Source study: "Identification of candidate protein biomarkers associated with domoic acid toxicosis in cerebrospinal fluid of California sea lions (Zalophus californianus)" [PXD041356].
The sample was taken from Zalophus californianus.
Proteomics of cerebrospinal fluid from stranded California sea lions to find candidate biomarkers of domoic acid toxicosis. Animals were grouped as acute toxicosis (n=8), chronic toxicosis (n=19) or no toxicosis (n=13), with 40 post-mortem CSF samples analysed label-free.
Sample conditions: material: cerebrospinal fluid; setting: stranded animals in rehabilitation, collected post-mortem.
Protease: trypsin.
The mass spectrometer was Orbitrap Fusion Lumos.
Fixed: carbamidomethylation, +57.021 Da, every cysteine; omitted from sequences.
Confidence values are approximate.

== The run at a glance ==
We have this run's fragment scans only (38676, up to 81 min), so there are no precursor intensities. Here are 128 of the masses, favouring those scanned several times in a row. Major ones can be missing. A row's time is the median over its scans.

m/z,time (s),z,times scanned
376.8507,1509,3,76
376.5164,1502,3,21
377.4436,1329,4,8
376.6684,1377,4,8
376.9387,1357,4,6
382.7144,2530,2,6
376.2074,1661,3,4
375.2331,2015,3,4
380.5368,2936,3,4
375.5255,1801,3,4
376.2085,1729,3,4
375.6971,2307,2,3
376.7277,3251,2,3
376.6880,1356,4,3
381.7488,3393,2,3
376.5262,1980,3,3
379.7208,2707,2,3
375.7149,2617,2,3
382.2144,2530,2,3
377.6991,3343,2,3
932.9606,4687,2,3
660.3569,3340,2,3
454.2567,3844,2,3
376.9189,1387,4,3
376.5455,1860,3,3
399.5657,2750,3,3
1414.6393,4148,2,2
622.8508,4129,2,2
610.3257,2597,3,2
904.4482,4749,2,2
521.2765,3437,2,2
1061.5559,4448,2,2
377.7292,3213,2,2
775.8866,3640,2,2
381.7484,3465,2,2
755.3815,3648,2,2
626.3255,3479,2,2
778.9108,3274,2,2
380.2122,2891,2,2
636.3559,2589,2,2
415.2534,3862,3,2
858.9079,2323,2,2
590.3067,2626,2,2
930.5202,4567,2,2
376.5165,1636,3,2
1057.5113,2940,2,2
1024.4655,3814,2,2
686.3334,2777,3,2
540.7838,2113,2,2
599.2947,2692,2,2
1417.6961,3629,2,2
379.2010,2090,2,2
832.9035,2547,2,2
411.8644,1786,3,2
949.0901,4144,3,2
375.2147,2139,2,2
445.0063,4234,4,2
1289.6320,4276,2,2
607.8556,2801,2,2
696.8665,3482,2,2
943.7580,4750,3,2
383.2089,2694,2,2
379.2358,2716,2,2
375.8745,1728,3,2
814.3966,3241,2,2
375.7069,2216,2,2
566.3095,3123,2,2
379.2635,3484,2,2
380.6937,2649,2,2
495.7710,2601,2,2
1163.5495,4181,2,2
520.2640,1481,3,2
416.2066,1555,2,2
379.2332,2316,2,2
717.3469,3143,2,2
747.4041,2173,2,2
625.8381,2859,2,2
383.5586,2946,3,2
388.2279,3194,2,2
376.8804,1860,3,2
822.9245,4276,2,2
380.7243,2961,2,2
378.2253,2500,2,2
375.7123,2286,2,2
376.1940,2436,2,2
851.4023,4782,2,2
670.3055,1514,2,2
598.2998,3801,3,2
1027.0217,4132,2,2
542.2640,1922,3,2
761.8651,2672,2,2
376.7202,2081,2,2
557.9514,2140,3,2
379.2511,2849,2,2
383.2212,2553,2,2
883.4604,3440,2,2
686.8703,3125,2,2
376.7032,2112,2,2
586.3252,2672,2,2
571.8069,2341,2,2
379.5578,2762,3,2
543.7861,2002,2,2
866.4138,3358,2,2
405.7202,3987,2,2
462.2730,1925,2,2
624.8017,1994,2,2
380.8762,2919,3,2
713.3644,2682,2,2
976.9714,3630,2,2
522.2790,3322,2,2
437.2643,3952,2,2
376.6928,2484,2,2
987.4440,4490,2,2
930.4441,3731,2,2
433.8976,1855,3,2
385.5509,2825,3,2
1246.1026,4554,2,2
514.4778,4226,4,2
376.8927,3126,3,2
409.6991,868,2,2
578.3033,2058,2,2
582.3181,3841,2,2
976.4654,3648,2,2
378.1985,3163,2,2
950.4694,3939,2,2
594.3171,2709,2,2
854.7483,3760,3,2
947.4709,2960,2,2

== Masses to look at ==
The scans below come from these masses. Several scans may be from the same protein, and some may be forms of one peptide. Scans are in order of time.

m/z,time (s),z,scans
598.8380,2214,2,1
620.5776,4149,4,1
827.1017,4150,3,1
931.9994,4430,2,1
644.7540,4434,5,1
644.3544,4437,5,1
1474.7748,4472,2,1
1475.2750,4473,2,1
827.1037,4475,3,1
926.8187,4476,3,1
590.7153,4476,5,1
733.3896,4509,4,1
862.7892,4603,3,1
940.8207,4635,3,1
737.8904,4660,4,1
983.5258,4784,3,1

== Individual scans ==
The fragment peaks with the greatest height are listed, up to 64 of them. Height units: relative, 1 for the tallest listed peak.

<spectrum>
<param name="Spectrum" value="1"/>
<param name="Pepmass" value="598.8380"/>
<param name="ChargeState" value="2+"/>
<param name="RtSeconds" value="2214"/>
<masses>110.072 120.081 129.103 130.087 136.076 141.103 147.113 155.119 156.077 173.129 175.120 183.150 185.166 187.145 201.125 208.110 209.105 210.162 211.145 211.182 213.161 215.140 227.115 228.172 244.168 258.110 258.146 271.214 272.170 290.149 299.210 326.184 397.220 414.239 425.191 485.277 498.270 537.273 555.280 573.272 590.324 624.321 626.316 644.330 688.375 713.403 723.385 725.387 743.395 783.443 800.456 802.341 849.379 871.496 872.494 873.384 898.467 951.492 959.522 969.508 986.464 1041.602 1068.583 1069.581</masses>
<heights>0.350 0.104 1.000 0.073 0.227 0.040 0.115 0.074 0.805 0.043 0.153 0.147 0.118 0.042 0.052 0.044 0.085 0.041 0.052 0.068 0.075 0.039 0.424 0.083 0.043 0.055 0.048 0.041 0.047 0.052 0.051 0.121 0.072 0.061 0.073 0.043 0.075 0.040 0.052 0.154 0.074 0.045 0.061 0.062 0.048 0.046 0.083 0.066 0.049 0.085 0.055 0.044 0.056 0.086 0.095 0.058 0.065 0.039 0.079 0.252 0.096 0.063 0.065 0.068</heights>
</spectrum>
Peptide: KVADALTTAVAH 0.99
Labelled peaks: y1 (156.077) | y2 (227.115) | y3 (326.184) | y4 (397.220) | y5 (498.270) | y8 (783.443) | y9 (898.467) | y10 (969.508) | y11 (1068.583) | b2 (228.172) | b3 (299.210) | b4 (414.239) | b5 (485.277) | b8 (800.456) | b9 (871.496) | b11 (1041.602) | y2-H2O (209.105) | y10-H2O (951.492) | b2-H2O (210.162) | b2-NH3 (211.145) | a3 (271.214) | prec-NH3(2+) (590.324) | int LT-CO (187.145) | int LT (215.140) | int ADA (258.110) | imm H (110.072) | b9 M+1 (872.494) | y11 M+1 (1069.581)

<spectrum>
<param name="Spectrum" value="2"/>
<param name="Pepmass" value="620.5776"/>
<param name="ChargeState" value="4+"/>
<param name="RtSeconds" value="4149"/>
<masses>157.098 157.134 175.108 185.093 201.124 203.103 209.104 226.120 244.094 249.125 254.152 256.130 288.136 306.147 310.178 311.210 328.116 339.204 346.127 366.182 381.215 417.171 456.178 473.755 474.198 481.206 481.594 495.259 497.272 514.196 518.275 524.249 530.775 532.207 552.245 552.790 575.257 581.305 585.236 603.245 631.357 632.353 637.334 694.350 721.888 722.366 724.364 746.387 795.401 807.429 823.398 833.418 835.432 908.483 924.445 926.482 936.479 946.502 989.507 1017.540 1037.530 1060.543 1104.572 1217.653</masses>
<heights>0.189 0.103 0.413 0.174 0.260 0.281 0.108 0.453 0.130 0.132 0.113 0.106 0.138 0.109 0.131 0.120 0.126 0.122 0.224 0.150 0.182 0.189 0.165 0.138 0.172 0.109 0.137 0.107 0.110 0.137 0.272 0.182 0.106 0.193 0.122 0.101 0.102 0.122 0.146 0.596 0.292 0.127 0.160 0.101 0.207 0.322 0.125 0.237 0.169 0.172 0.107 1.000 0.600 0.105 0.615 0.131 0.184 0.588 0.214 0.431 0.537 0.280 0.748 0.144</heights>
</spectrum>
Peptide: TTAVAHIDDLPGALSALSDLHAYK 0.99
Labelled peaks: y2 (310.178) | y3 (381.215) | y4 (518.275) | y5 (631.357) | y6 (746.387) | y7 (833.418) | y8 (946.502) | y8(2+) (473.755) | y9 (1017.540) | y10 (1104.572) | y10(2+) (552.790) | y11 (1217.653) | y14(2+) (721.888) | y14(3+) (481.594) | b2 (203.103) | b6 (581.305) | b9 (924.445) | b10 (1037.530) | b2-H2O (185.093) | b3-H2O (256.130) | a2 (175.108) | int LS (201.124) | int AH (209.104) | int PGA (226.120) | int LPGA (339.204) | int HID (366.182) | int HIDD (481.206) | int PGALSA (497.272)

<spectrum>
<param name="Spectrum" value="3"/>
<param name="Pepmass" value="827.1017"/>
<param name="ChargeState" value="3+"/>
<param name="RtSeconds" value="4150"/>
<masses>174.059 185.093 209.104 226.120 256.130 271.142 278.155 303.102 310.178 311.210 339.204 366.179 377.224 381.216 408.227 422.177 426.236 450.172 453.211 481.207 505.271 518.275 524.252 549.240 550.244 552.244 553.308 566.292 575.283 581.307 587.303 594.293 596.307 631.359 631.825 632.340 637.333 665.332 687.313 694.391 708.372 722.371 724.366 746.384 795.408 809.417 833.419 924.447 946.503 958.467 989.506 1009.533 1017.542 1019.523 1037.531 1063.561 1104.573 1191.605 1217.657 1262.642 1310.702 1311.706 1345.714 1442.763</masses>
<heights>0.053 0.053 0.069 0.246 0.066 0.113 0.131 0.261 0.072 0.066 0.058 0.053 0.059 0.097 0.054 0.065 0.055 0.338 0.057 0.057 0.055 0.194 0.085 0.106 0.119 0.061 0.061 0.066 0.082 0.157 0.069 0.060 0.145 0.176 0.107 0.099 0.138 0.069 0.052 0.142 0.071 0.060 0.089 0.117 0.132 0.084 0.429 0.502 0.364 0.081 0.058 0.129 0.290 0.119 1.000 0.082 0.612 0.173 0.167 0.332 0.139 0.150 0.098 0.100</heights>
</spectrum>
Same neutral mass as scan 2, in a different charge state and at about the same time. The peaks in common include that scan's y4, y5, y6, y7, y8, y9, y10 and y11.
Peptide: TTAVAHIDDLPGALSALSDLHAYK 0.99
Labelled peaks: y2 (310.178) | y3 (381.216) | y4 (518.275) | y5 (631.359) | y6 (746.384) | y7 (833.419) | y8 (946.503) | y9 (1017.542) | y10 (1104.573) | y11 (1217.657) | y13 (1345.714) | y14 (1442.763) | b6 (581.307) | b7 (694.391) | b8 (809.417) | b9 (924.447) | b10 (1037.531) | b12 (1191.605) | b12(2+) (596.307) | b13 (1262.642) | b13(2+) (631.825) | y19-H2O(2+) (1009.533) | b2-H2O (185.093) | b3-H2O (256.130) | b5-H2O (426.236) | b10-H2O (1019.523) | b12-H2O(2+) (587.303) | a6 (553.308) | int AH (209.104) | int PGA (226.120) | int LPGA (339.204) | int HID (366.179) | int SDLH (453.211) | int HIDD (481.207)

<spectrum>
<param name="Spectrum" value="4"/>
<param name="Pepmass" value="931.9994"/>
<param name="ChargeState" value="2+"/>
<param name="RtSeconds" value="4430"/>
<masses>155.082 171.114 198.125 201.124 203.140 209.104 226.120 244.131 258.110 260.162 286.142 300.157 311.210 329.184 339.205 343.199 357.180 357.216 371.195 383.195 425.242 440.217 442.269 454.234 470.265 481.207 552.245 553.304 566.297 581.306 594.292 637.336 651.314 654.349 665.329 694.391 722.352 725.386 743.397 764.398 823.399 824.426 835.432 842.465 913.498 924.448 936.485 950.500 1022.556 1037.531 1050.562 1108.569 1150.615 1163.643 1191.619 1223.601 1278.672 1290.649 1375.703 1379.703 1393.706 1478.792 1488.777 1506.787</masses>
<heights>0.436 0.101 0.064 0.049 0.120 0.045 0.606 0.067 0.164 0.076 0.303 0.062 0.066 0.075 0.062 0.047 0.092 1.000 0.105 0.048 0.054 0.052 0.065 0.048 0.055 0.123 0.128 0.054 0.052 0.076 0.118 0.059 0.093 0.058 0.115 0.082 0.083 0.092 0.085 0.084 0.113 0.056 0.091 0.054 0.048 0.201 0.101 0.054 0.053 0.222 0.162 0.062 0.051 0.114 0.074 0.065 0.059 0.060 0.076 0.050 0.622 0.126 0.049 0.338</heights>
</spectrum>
Peptide: VADALTTAVAHIDDLPGAL 0.99
Labelled peaks: y2 (203.140) | y3 (260.162) | y4 (357.216) | y9 (950.500) | b2 (171.114) | b3 (286.142) | b4 (357.180) | b5 (470.265) | b8 (743.397) | b9 (842.465) | b10 (913.498) | b11 (1050.562) | b12 (1163.643) | b13 (1278.672) | b14 (1393.706) | b15 (1506.787) | y4-H2O (339.205) | b6-H2O (553.304) | b7-H2O (654.349) | b8-H2O (725.386) | b14-H2O (1375.703) | b15-H2O (1488.777) | a4 (329.184) | a5 (442.269) | a15 (1478.792) | int PG (155.082) | int AH (209.104) | int PGA (226.120) | int ADA (258.110) | int DAL (300.157) | int TAVA (343.199) | int ADAL (371.195) | int DLPG (383.195) | int HIDD (481.207)

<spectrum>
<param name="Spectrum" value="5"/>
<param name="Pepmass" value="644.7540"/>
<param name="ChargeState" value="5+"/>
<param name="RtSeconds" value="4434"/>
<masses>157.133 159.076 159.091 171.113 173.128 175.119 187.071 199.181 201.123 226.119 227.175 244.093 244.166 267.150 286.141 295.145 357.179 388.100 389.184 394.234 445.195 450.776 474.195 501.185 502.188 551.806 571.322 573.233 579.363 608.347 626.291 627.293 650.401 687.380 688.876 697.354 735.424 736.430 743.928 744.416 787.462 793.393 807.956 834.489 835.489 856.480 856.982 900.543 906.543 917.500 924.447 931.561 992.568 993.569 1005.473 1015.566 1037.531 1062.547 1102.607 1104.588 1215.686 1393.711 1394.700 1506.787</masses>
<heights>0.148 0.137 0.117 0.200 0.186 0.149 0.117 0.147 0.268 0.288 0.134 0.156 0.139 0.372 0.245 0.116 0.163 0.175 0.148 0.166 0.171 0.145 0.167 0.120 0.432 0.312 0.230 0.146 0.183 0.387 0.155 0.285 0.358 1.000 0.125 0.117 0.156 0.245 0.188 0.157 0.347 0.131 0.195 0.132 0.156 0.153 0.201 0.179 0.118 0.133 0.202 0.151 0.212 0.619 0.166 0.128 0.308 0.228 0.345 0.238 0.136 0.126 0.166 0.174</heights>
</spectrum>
Peptide: VADALTTAVAHIDDLPGALSALSDLHAYKLR with an M+2 precursor 0.99
Labelled peaks: y1 (175.119) | y4 (579.363) | y5 (650.401) | y6 (787.462) | y6(2+) (394.234) | y7 (900.543) | y7(2+) (450.776) | y8 (1015.566) | y9 (1102.607) | y9(2+) (551.806) | y10 (1215.686) | y10(2+) (608.347) | y12(2+) (687.380) | y13(2+) (743.928) | y15(2+) (807.956) | y16(2+) (856.480) | y16(3+) (571.322) | b2 (171.113) | b3 (286.141) | b4 (357.179) | b14 (1393.711) | b14(2+) (697.354) | b15 (1506.787) | int SA (159.076) | int LS-CO (173.128) | int AD (187.071) | int LS (201.123) | int PGA (226.119) | y16(2+) M+1 (856.982)

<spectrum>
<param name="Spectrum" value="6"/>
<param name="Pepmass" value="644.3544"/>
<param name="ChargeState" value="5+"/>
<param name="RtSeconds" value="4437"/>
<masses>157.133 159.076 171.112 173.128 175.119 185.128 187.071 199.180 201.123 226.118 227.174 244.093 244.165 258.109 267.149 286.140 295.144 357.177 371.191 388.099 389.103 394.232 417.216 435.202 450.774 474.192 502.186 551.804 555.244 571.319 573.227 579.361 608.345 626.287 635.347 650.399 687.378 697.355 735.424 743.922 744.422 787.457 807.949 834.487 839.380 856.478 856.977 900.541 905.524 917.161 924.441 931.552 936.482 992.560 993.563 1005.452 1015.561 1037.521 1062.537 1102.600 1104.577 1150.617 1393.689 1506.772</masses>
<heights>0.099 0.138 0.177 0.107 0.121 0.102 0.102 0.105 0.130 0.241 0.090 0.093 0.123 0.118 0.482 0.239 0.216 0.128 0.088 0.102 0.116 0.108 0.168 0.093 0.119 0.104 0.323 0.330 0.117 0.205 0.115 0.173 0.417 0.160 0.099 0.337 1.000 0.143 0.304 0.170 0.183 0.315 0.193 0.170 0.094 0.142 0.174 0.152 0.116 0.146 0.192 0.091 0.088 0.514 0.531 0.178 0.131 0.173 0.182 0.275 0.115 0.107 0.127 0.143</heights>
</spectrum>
Relative to scan 4, this peptide measures about 1354.75 Da heavier. Recurring here: that scan's b2, b3, b4, b14 and b15.
Peptide: VADALTTAVAHIDDLPGALSALSDLHAYKLR 0.99
Labelled peaks: y1 (175.119) | y4 (579.361) | y5 (650.399) | y6 (787.457) | y6(2+) (394.232) | y7 (900.541) | y7(2+) (450.774) | y8 (1015.561) | y9 (1102.600) | y9(2+) (551.804) | y10(2+) (608.345) | y12(2+) (687.378) | y13(2+) (743.922) | y15(2+) (807.949) | y16(2+) (856.478) | b2 (171.112) | b3 (286.140) | b4 (357.177) | b14 (1393.689) | b14(2+) (697.355) | b15 (1506.772) | y11-NH3(2+) (635.347) | int AL-CO (157.133) | int SA (159.076) | int LS-CO (173.128) | int AL (185.128) | int AD (187.071) | int LS (201.123) | int PGA (226.118) | int ADA (258.109) | int ADAL (371.191) | y13(2+) M+1 (744.422) | y16(2+) M+1 (856.977)
Likely co-fragmented peptide: FFSAVSTVLTSK, charge 2, m/z 643.86; its peaks: b2 (295.144) | y7 (735.424) | y8 (834.487) | y9 (905.524) | y10 (992.560)

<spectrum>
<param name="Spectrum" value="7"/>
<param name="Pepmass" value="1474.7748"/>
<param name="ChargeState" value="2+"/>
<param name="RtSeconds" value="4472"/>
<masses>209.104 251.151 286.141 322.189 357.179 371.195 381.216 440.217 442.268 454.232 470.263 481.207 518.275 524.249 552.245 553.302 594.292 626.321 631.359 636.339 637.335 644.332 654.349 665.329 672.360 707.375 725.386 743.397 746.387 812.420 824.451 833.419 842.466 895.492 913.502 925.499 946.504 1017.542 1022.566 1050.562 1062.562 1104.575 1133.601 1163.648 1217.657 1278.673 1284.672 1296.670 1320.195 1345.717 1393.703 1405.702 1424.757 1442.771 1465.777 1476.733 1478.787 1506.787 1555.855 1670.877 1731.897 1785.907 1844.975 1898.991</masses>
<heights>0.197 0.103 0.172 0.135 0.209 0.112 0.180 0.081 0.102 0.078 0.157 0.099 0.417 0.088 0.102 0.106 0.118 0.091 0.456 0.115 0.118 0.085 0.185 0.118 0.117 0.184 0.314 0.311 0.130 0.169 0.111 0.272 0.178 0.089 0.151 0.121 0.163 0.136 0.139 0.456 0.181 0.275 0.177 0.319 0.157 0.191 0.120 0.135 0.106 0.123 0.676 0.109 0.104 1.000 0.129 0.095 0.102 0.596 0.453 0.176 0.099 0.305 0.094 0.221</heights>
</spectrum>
Compared with scan 6, this peptide measures about 269.20 Da lighter. Shared peaks include scan 6's b3, b4, b14 and b15. Moved by the same mass: that scan's y9 to 833.419 (y7 here).
Peptide: VADALTTAVAHIDDLPGALSALSDLHAYK 0.99
Labelled peaks: y3 (381.216) | y4 (518.275) | y5 (631.359) | y6 (746.387) | y7 (833.419) | y8 (946.504) | y9 (1017.542) | y10 (1104.575) | y11 (1217.657) | y13 (1345.717) | y14 (1442.771) | y15 (1555.855) | y16 (1670.877) | y17 (1785.907) | y18 (1898.991) | b3 (286.141) | b4 (357.179) | b5 (470.263) | b7 (672.360) | b8 (743.397) | b9 (842.466) | b10 (913.502) | b11 (1050.562) | b12 (1163.648) | b13 (1278.673) | b14 (1393.703) | b15 (1506.787) | b18 (1731.897) | b19 (1844.975) | b26(2+) (1284.672) | b27(2+) (1320.195) | y14-H2O (1424.757) | b6-H2O (553.302) | b7-H2O (654.349) | b8-H2O (725.386) | b9-H2O (824.451) | b10-H2O (895.492) | a5 (442.268) | a11 (1022.566) | a15 (1478.787) | prec-H2O(2+) (1465.777) | int AH (209.104) | int HI (251.151) | int AHI (322.189) | int ADAL (371.195) | int HIDD (481.207)

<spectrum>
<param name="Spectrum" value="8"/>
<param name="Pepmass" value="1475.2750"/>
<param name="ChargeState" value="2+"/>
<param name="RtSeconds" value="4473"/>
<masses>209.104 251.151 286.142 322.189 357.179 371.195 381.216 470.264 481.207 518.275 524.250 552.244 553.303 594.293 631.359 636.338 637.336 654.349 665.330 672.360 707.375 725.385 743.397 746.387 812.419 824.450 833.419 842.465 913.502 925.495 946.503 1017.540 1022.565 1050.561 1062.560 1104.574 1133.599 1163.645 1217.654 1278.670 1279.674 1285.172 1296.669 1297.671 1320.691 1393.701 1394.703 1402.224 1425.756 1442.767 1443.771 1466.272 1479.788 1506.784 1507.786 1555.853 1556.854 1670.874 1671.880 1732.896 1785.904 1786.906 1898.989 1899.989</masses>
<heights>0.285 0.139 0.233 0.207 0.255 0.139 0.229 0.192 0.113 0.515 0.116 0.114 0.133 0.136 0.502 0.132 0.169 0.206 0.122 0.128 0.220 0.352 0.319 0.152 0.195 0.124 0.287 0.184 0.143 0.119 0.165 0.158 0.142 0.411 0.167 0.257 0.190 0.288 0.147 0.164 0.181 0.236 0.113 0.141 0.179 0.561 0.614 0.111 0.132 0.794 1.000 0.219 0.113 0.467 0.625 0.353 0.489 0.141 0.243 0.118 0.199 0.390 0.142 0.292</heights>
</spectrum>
Peptide: VADALTTAVAHIDDLPGALSALSDLHAYK with an M+1 precursor 0.99
Labelled peaks: y3 (381.216) | y4 (518.275) | y5 (631.359) | y6 (746.387) | y7 (833.419) | y8 (946.503) | y9 (1017.540) | y10 (1104.574) | y11 (1217.654) | y14 (1442.767) | y15 (1555.853) | y16 (1670.874) | y17 (1785.904) | y18 (1898.989) | b3 (286.142) | b4 (357.179) | b5 (470.264) | b7 (672.360) | b8 (743.397) | b9 (842.465) | b10 (913.502) | b11 (1050.561) | b12 (1163.645) | b13 (1278.670) | b14 (1393.701) | b15 (1506.784) | b6-H2O (553.303) | b7-H2O (654.349) | b8-H2O (725.385) | b9-H2O (824.450) | a11 (1022.565) | prec-NH3(2+) (1466.272) | int AH (209.104) | int HI (251.151) | int AHI (322.189) | int ADAL (371.195) | int HIDD (481.207) | b13 M+1 (1279.674) | b14 M+1 (1394.703) | y14 M+1 (1443.771) | b15 M+1 (1507.786) | y15 M+1 (1556.854) | y16 M+1 (1671.880) | y17 M+1 (1786.906) | y18 M+1 (1899.989)

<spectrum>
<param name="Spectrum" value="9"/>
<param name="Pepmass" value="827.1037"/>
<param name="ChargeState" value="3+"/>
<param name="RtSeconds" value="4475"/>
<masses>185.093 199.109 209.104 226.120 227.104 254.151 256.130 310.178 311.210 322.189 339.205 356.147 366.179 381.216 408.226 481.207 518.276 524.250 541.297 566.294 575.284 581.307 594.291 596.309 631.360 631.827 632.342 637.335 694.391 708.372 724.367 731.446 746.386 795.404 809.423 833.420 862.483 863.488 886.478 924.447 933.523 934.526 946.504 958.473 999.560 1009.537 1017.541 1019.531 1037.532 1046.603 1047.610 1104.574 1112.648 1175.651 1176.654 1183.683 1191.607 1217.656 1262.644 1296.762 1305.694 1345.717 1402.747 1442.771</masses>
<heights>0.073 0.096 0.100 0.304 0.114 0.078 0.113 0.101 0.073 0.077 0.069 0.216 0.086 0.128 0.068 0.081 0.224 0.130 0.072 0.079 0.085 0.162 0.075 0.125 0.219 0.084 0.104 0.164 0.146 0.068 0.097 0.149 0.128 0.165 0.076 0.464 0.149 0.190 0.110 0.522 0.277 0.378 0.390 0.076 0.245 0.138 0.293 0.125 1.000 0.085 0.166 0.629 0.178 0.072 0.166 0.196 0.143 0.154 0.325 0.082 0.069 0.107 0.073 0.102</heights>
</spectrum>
Same precursor as scan 3, but 5 min later. The peaks in common include scan 3's y6, y7, y8, y9, y10, y11, y13 and y14.
Peptide: TTAVAHIDDLPGALSALSDLHAYK 0.99
Labelled peaks: y2 (310.178) | y3 (381.216) | y4 (518.276) | y5 (631.360) | y6 (746.386) | y7 (833.420) | y8 (946.504) | y9 (1017.541) | y10 (1104.574) | y11 (1217.656) | y13 (1345.717) | y14 (1442.771) | b6 (581.307) | b7 (694.391) | b8 (809.423) | b9 (924.447) | b10 (1037.532) | b12 (1191.607) | b12(2+) (596.309) | b13 (1262.644) | b13(2+) (631.827) | b2-H2O (185.093) | b3-H2O (256.130) | a10 (1009.537) | int AH (209.104) | int PGA (226.120) | int AHI (322.189) | int LPGA (339.205) | int HID (366.179) | int HIDD (481.207)

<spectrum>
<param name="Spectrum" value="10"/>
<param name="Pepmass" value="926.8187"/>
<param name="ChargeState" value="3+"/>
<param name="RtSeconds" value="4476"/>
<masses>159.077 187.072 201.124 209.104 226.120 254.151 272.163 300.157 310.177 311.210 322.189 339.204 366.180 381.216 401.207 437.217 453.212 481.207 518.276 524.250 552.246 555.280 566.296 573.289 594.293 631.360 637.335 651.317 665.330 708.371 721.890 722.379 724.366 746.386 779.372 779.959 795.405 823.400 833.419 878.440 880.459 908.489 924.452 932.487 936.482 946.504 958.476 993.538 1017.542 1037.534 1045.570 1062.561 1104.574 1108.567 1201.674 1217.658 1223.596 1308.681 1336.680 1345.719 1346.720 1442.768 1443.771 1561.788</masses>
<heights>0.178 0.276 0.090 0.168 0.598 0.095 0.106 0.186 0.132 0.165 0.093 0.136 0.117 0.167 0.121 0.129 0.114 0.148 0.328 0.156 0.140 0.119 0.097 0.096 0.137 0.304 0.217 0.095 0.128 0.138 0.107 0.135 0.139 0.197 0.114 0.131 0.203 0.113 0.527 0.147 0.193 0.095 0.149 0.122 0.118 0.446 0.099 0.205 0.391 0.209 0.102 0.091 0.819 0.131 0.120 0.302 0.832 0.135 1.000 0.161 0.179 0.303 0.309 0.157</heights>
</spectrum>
Relative to scan 7, the neutral mass is about 170.10 Da lighter. Recurring here: scan 7's y6, y7, y8, y9, y10, y11, y13 and y14. Moved by the same mass: that scan's b4 to 187.072 (b2 here), b5 to 300.157 (b3 here), b8 to 573.289 (b6 here), b11 to 880.459 (b9 here), b12 to 993.538 (b10 here).
Peptide: DALTTAVAHIDDLPGALSALSDLHAYK 0.99
Labelled peaks: y2 (310.177) | y3 (381.216) | y4 (518.276) | y5 (631.360) | y6 (746.386) | y7 (833.419) | y8 (946.504) | y9 (1017.542) | y10 (1104.574) | y11 (1217.658) | y13 (1345.719) | y14 (1442.768) | y14(2+) (721.890) | b2 (187.072) | b3 (300.157) | b4 (401.207) | b6 (573.289) | b9 (880.459) | b10 (993.538) | b11 (1108.567) | b12 (1223.596) | b13 (1336.680) | b16 (1561.788) | b6-H2O (555.280) | b14-H2O(2+) (708.371) | a2 (159.077) | a3 (272.163) | a13 (1308.681) | int LS (201.124) | int AH (209.104) | int PGA (226.120) | int AHI (322.189) | int LPGA (339.204) | int HID (366.180) | int AHID (437.217) | int SDLH (453.212) | int HIDD (481.207) | y13 M+1 (1346.720) | y14 M+1 (1443.771)

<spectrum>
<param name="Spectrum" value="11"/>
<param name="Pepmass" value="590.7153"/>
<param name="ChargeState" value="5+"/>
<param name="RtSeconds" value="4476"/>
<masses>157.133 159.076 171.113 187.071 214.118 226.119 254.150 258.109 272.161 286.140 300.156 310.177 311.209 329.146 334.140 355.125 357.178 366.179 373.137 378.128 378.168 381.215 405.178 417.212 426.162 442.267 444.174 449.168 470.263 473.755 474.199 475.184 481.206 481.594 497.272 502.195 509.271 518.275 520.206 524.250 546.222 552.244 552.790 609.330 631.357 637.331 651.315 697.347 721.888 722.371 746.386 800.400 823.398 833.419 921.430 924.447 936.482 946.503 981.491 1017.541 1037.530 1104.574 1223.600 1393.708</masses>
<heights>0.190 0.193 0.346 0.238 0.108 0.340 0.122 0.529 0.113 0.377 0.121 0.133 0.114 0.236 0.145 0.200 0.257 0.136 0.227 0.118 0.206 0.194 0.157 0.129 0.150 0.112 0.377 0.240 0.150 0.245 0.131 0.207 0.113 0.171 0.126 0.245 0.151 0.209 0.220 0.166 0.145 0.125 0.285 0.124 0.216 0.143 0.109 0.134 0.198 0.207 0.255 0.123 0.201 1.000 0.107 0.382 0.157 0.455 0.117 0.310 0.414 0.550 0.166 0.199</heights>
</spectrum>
Peptide: VADALTTAVAHIDDLPGALSALSDLHAYK with an M+1 precursor 0.99
Labelled peaks: y2 (310.177) | y3 (381.215) | y4 (518.275) | y5 (631.357) | y6 (746.386) | y7 (833.419) | y7(2+) (417.212) | y8 (946.503) | y8(2+) (473.755) | y9 (1017.541) | y9(2+) (509.271) | y10 (1104.574) | y10(2+) (552.790) | y11(2+) (609.330) | y14(2+) (721.888) | y14(3+) (481.594) | b2 (171.113) | b3 (286.140) | b4 (357.178) | b5 (470.263) | b14 (1393.708) | b14(2+) (697.347) | a5 (442.267) | int SA (159.076) | int AD (187.071) | int PGA (226.119) | int TAV-H2O (254.150) | int ADA (258.109) | int TAV (272.161) | int DAL (300.156) | int HID (366.179) | int HIDD (481.206) | int PGALSA (497.272)

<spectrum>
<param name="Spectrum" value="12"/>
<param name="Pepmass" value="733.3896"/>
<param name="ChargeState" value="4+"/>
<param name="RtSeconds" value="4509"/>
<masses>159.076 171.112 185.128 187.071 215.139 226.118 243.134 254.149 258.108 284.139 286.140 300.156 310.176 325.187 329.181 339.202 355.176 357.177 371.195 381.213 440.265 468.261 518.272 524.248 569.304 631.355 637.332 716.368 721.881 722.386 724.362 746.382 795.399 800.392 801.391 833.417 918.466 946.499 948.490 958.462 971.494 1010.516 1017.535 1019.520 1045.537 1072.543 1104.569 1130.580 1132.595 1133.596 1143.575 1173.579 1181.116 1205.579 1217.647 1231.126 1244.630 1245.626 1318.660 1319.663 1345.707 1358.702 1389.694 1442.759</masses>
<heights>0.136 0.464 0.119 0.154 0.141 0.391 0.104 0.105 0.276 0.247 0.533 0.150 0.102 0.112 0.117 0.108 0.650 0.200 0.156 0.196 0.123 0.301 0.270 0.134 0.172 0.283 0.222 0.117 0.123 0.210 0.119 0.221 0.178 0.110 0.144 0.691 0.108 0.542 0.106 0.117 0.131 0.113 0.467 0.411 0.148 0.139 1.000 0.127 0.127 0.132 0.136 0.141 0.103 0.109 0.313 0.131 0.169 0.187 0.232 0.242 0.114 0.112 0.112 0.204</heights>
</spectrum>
Peptide: VADALTTAVAHIDD(-h2o)LPGALSALSDLHAYK 0.35; or VADALTTAVAHID(-h2o)DLPGALSALSDLHAYK 0.35; or VADALT(-h2o)TAVAHIDDLPGALSALSDLHAYK 0.05; or VADALTT(-h2o)AVAHIDDLPGALSALSDLHAYK 0.05
Labelled peaks (best match): y2 (310.176) | y3 (381.213) | y4 (518.272) | y5 (631.355) | y6 (746.382) | y7 (833.417) | y8 (946.499) | y9 (1017.535) | y10 (1104.569) | y11 (1217.647) | y13 (1345.707) | y14 (1442.759) | y14(2+) (721.881) | y24(2+) (1231.126) | b2 (171.112) | b3 (286.140) | b4 (357.177) | b20-H2O(2+) (948.490) | a4 (329.181) | int SA (159.076) | int AL (185.128) | int AD (187.071) | int LT (215.139) | int PGA (226.118) | int ADA (258.108) | int DAL (300.156) | int LPGA (339.202) | int ADAL (371.195) | y14(2+) M+1 (722.386)

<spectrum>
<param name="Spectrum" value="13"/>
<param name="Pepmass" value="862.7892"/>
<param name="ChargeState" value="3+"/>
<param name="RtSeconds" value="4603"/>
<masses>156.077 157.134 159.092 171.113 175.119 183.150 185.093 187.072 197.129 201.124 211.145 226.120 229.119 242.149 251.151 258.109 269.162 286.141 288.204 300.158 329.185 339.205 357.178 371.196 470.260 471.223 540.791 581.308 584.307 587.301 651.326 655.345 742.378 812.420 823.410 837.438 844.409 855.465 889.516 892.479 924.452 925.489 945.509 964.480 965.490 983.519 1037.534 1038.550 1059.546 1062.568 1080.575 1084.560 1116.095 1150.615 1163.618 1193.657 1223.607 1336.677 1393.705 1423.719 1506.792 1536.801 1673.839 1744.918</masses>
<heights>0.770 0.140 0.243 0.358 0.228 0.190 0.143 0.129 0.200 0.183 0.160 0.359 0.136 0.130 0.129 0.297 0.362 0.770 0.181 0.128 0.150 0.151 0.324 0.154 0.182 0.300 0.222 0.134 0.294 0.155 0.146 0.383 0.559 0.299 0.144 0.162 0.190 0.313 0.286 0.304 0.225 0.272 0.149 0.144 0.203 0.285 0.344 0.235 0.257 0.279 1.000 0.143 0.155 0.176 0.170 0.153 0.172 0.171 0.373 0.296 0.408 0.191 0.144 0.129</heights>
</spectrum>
Relative to scan 7, the neutral mass is about 362.19 Da lighter. Recurring here: that scan's b3, b4, b5, b14 and b15. Shifted by that mass: scan 7's y5 to 269.162 (y2 here), y7 to 471.223 (y4 here), y8 to 584.307 (y5 here), y9 to 655.345 (y6 here), y10 to 742.378 (y7 here).
Peptide: VADALTTAVAHIDDLPGALSALSDLH 0.99
Labelled peaks: y1 (156.077) | y2 (269.162) | y4 (471.223) | y5 (584.307) | y6 (655.345) | y7 (742.378) | y8 (855.465) | y10 (983.519) | y11 (1080.575) | y11(2+) (540.791) | y12 (1193.657) | y14 (1423.719) | y15 (1536.801) | y16 (1673.839) | y16(2+) (837.438) | y17 (1744.918) | b2 (171.113) | b3 (286.141) | b4 (357.178) | b5 (470.260) | b14 (1393.705) | b15 (1506.792) | y2-H2O (251.151) | y11-H2O (1062.568) | a4 (329.185) | int LP-CO (183.150) | int AD (187.072) | int LS (201.124) | int LP (211.145) | int PGA (226.120) | int ID (229.119) | int AVA (242.149) | int ADA (258.109) | int DAL (300.158) | int LPGA (339.205) | int ADAL (371.196)

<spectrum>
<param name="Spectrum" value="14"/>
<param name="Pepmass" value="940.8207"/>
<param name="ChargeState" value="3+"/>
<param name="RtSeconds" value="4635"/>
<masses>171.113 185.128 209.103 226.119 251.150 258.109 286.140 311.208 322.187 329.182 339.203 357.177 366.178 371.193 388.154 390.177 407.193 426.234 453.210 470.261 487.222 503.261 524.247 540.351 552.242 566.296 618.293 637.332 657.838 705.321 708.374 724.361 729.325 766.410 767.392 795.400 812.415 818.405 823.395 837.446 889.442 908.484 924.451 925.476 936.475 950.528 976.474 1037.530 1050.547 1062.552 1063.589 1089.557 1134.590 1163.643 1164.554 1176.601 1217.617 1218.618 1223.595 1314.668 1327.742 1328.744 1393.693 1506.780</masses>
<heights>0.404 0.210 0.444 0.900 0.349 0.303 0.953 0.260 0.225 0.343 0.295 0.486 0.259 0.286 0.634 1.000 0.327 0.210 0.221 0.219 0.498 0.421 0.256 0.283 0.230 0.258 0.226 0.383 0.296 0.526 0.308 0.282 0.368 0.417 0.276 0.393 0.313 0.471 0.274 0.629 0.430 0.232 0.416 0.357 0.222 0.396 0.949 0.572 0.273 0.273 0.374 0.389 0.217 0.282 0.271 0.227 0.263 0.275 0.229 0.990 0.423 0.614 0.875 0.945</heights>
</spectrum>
Relative to scan 7, this peptide measures about 128.09 Da lighter. The peaks in common include scan 7's b3, b4, b5, b12, b14 and b15. Moved by the same mass: scan 7's y4 to 390.177 (y3 here), y5 to 503.261 (y4 here), y6 to 618.293 (y5 here), y7 to 705.321 (y6 here), y8 to 818.405 (y7 here).
Peptide: VADALTTAVAHIDDLPGALSALSDLHAY 0.99
Labelled peaks: y3 (390.177) | y4 (503.261) | y5 (618.293) | y6 (705.321) | y7 (818.405) | y8 (889.442) | y9 (976.474) | y10 (1089.557) | y12 (1217.617) | y13 (1314.668) | y13(2+) (657.838) | b2 (171.113) | b3 (286.140) | b4 (357.177) | b5 (470.261) | b12 (1163.643) | b14 (1393.693) | b15 (1506.780) | a4 (329.182) | int AL (185.128) | int AH (209.103) | int PGA (226.119) | int HI (251.150) | int ADA (258.109) | int AHI (322.187) | int LPGA (339.203) | int HID (366.178) | int ADAL (371.193) | int PGALS (426.234) | int SDLH (453.210) | y12 M+1 (1218.618)

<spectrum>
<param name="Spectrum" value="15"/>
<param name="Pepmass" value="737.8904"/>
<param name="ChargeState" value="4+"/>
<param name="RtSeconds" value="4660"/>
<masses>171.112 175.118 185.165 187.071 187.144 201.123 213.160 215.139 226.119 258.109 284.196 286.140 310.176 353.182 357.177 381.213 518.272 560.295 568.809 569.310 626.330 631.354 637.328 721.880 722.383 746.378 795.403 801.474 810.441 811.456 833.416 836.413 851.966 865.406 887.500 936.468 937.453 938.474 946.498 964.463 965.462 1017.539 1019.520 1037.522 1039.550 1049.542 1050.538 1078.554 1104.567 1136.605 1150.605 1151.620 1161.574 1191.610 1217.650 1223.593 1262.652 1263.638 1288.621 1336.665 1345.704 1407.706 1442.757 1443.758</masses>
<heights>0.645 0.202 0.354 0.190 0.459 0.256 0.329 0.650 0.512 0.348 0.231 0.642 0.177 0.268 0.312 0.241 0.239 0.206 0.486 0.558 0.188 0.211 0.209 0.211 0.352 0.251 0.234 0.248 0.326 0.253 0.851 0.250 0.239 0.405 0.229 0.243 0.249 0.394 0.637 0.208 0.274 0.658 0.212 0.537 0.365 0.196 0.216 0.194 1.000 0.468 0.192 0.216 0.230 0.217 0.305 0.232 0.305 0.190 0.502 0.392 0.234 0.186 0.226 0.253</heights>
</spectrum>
The same neutral mass as scan 7, at another charge, but 3 min later. Recurring here: that scan's y6, y7, y8, y9, y10, y11, y13 and y14.
Peptide: VADALTTAVAHIDDLPGALSALSDLHAYK 0.99
Labelled peaks: y2 (310.176) | y3 (381.213) | y4 (518.272) | y5 (631.354) | y6 (746.378) | y7 (833.416) | y8 (946.498) | y9 (1017.539) | y10 (1104.567) | y11 (1217.650) | y13 (1345.704) | y14 (1442.757) | y14(2+) (721.880) | b2 (171.112) | b3 (286.140) | b4 (357.177) | b24-H2O(2+) (1150.605) | int PGA (226.119) | int ADA (258.109) | y14(2+) M+1 (722.383) | y14 M+1 (1443.758)

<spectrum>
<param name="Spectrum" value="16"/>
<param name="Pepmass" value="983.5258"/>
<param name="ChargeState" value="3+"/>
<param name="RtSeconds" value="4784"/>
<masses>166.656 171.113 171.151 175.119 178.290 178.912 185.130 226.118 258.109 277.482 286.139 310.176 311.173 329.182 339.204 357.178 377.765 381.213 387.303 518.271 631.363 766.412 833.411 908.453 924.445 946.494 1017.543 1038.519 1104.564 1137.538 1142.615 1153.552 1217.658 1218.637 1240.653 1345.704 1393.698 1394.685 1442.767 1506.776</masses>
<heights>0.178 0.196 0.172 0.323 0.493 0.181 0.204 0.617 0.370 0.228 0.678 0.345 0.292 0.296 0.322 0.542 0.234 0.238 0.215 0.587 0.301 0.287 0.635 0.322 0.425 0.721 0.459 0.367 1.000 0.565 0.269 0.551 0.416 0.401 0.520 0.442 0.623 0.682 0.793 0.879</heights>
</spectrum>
The same neutral mass as scan 7, in a different charge state, but 5 min later. Recurring here: scan 7's y5, y7, y8, y9, y10, y11, y13 and y14.
Peptide: VADALTTAVAHIDDLPGALSALSDLHAYK 0.90
Labelled peaks: y2 (310.176) | y3 (381.213) | y4 (518.271) | y5 (631.363) | y7 (833.411) | y8 (946.494) | y9 (1017.543) | y10 (1104.564) | y11 (1217.658) | y13 (1345.704) | y14 (1442.767) | b2 (171.113) | b3 (286.139) | b4 (357.178) | b14 (1393.698) | b15 (1506.776) | a4 (329.182) | int AL (185.130) | int PGA (226.118) | int ADA (258.109) | int LPGA (339.204)

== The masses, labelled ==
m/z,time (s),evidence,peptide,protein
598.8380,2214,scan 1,KVADALTTAVAH,HBA1 (or a close relative)
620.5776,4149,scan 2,TTAVAHIDDLPGALSALSDLHAYK,HBA1 (or a close relative)
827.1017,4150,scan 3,TTAVAHIDDLPGALSALSDLHAYK,HBA1 (or a close relative)
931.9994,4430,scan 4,VADALTTAVAHIDDLPGAL,HBA1 (or a close relative)
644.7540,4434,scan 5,VADALTTAVAHIDDLPGALSALSDLHAYKLR with an M+2 precursor,HBA1 (or a close relative)
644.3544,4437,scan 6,VADALTTAVAHIDDLPGALSALSDLHAYKLR,HBA1 (or a close relative)
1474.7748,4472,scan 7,VADALTTAVAHIDDLPGALSALSDLHAYK,HBA1 (or a close relative)
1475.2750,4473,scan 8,VADALTTAVAHIDDLPGALSALSDLHAYK with an M+1 precursor,HBA1 (or a close relative)
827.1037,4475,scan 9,TTAVAHIDDLPGALSALSDLHAYK,HBA1 (or a close relative)
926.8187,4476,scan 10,DALTTAVAHIDDLPGALSALSDLHAYK,HBA1 (or a close relative)
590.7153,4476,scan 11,VADALTTAVAHIDDLPGALSALSDLHAYK with an M+1 precursor,HBA1 (or a close relative)
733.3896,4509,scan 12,VADALTTAVAHIDD(-h2o)LPGALSALSDLHAYK (site uncertain),HBA1 (or a close relative)
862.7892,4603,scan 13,VADALTTAVAHIDDLPGALSALSDLH,HBA1 (or a close relative)
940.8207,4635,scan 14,VADALTTAVAHIDDLPGALSALSDLHAY,HBA1 (or a close relative)
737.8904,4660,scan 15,VADALTTAVAHIDDLPGALSALSDLHAYK,HBA1 (or a close relative)
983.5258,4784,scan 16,VADALTTAVAHIDDLPGALSALSDLHAYK,HBA1 (or a close relative)

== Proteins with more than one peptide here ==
- Scans 1, 2, 3, 4, 5, 6, 7, 8, 9, 10, 11, 12, 13, 14, 15 and 16: 8 peptides of Hemoglobin subunit alpha (HBA1, A0A6J2EM93). These scans cover residues 62-93 of its 142 residues.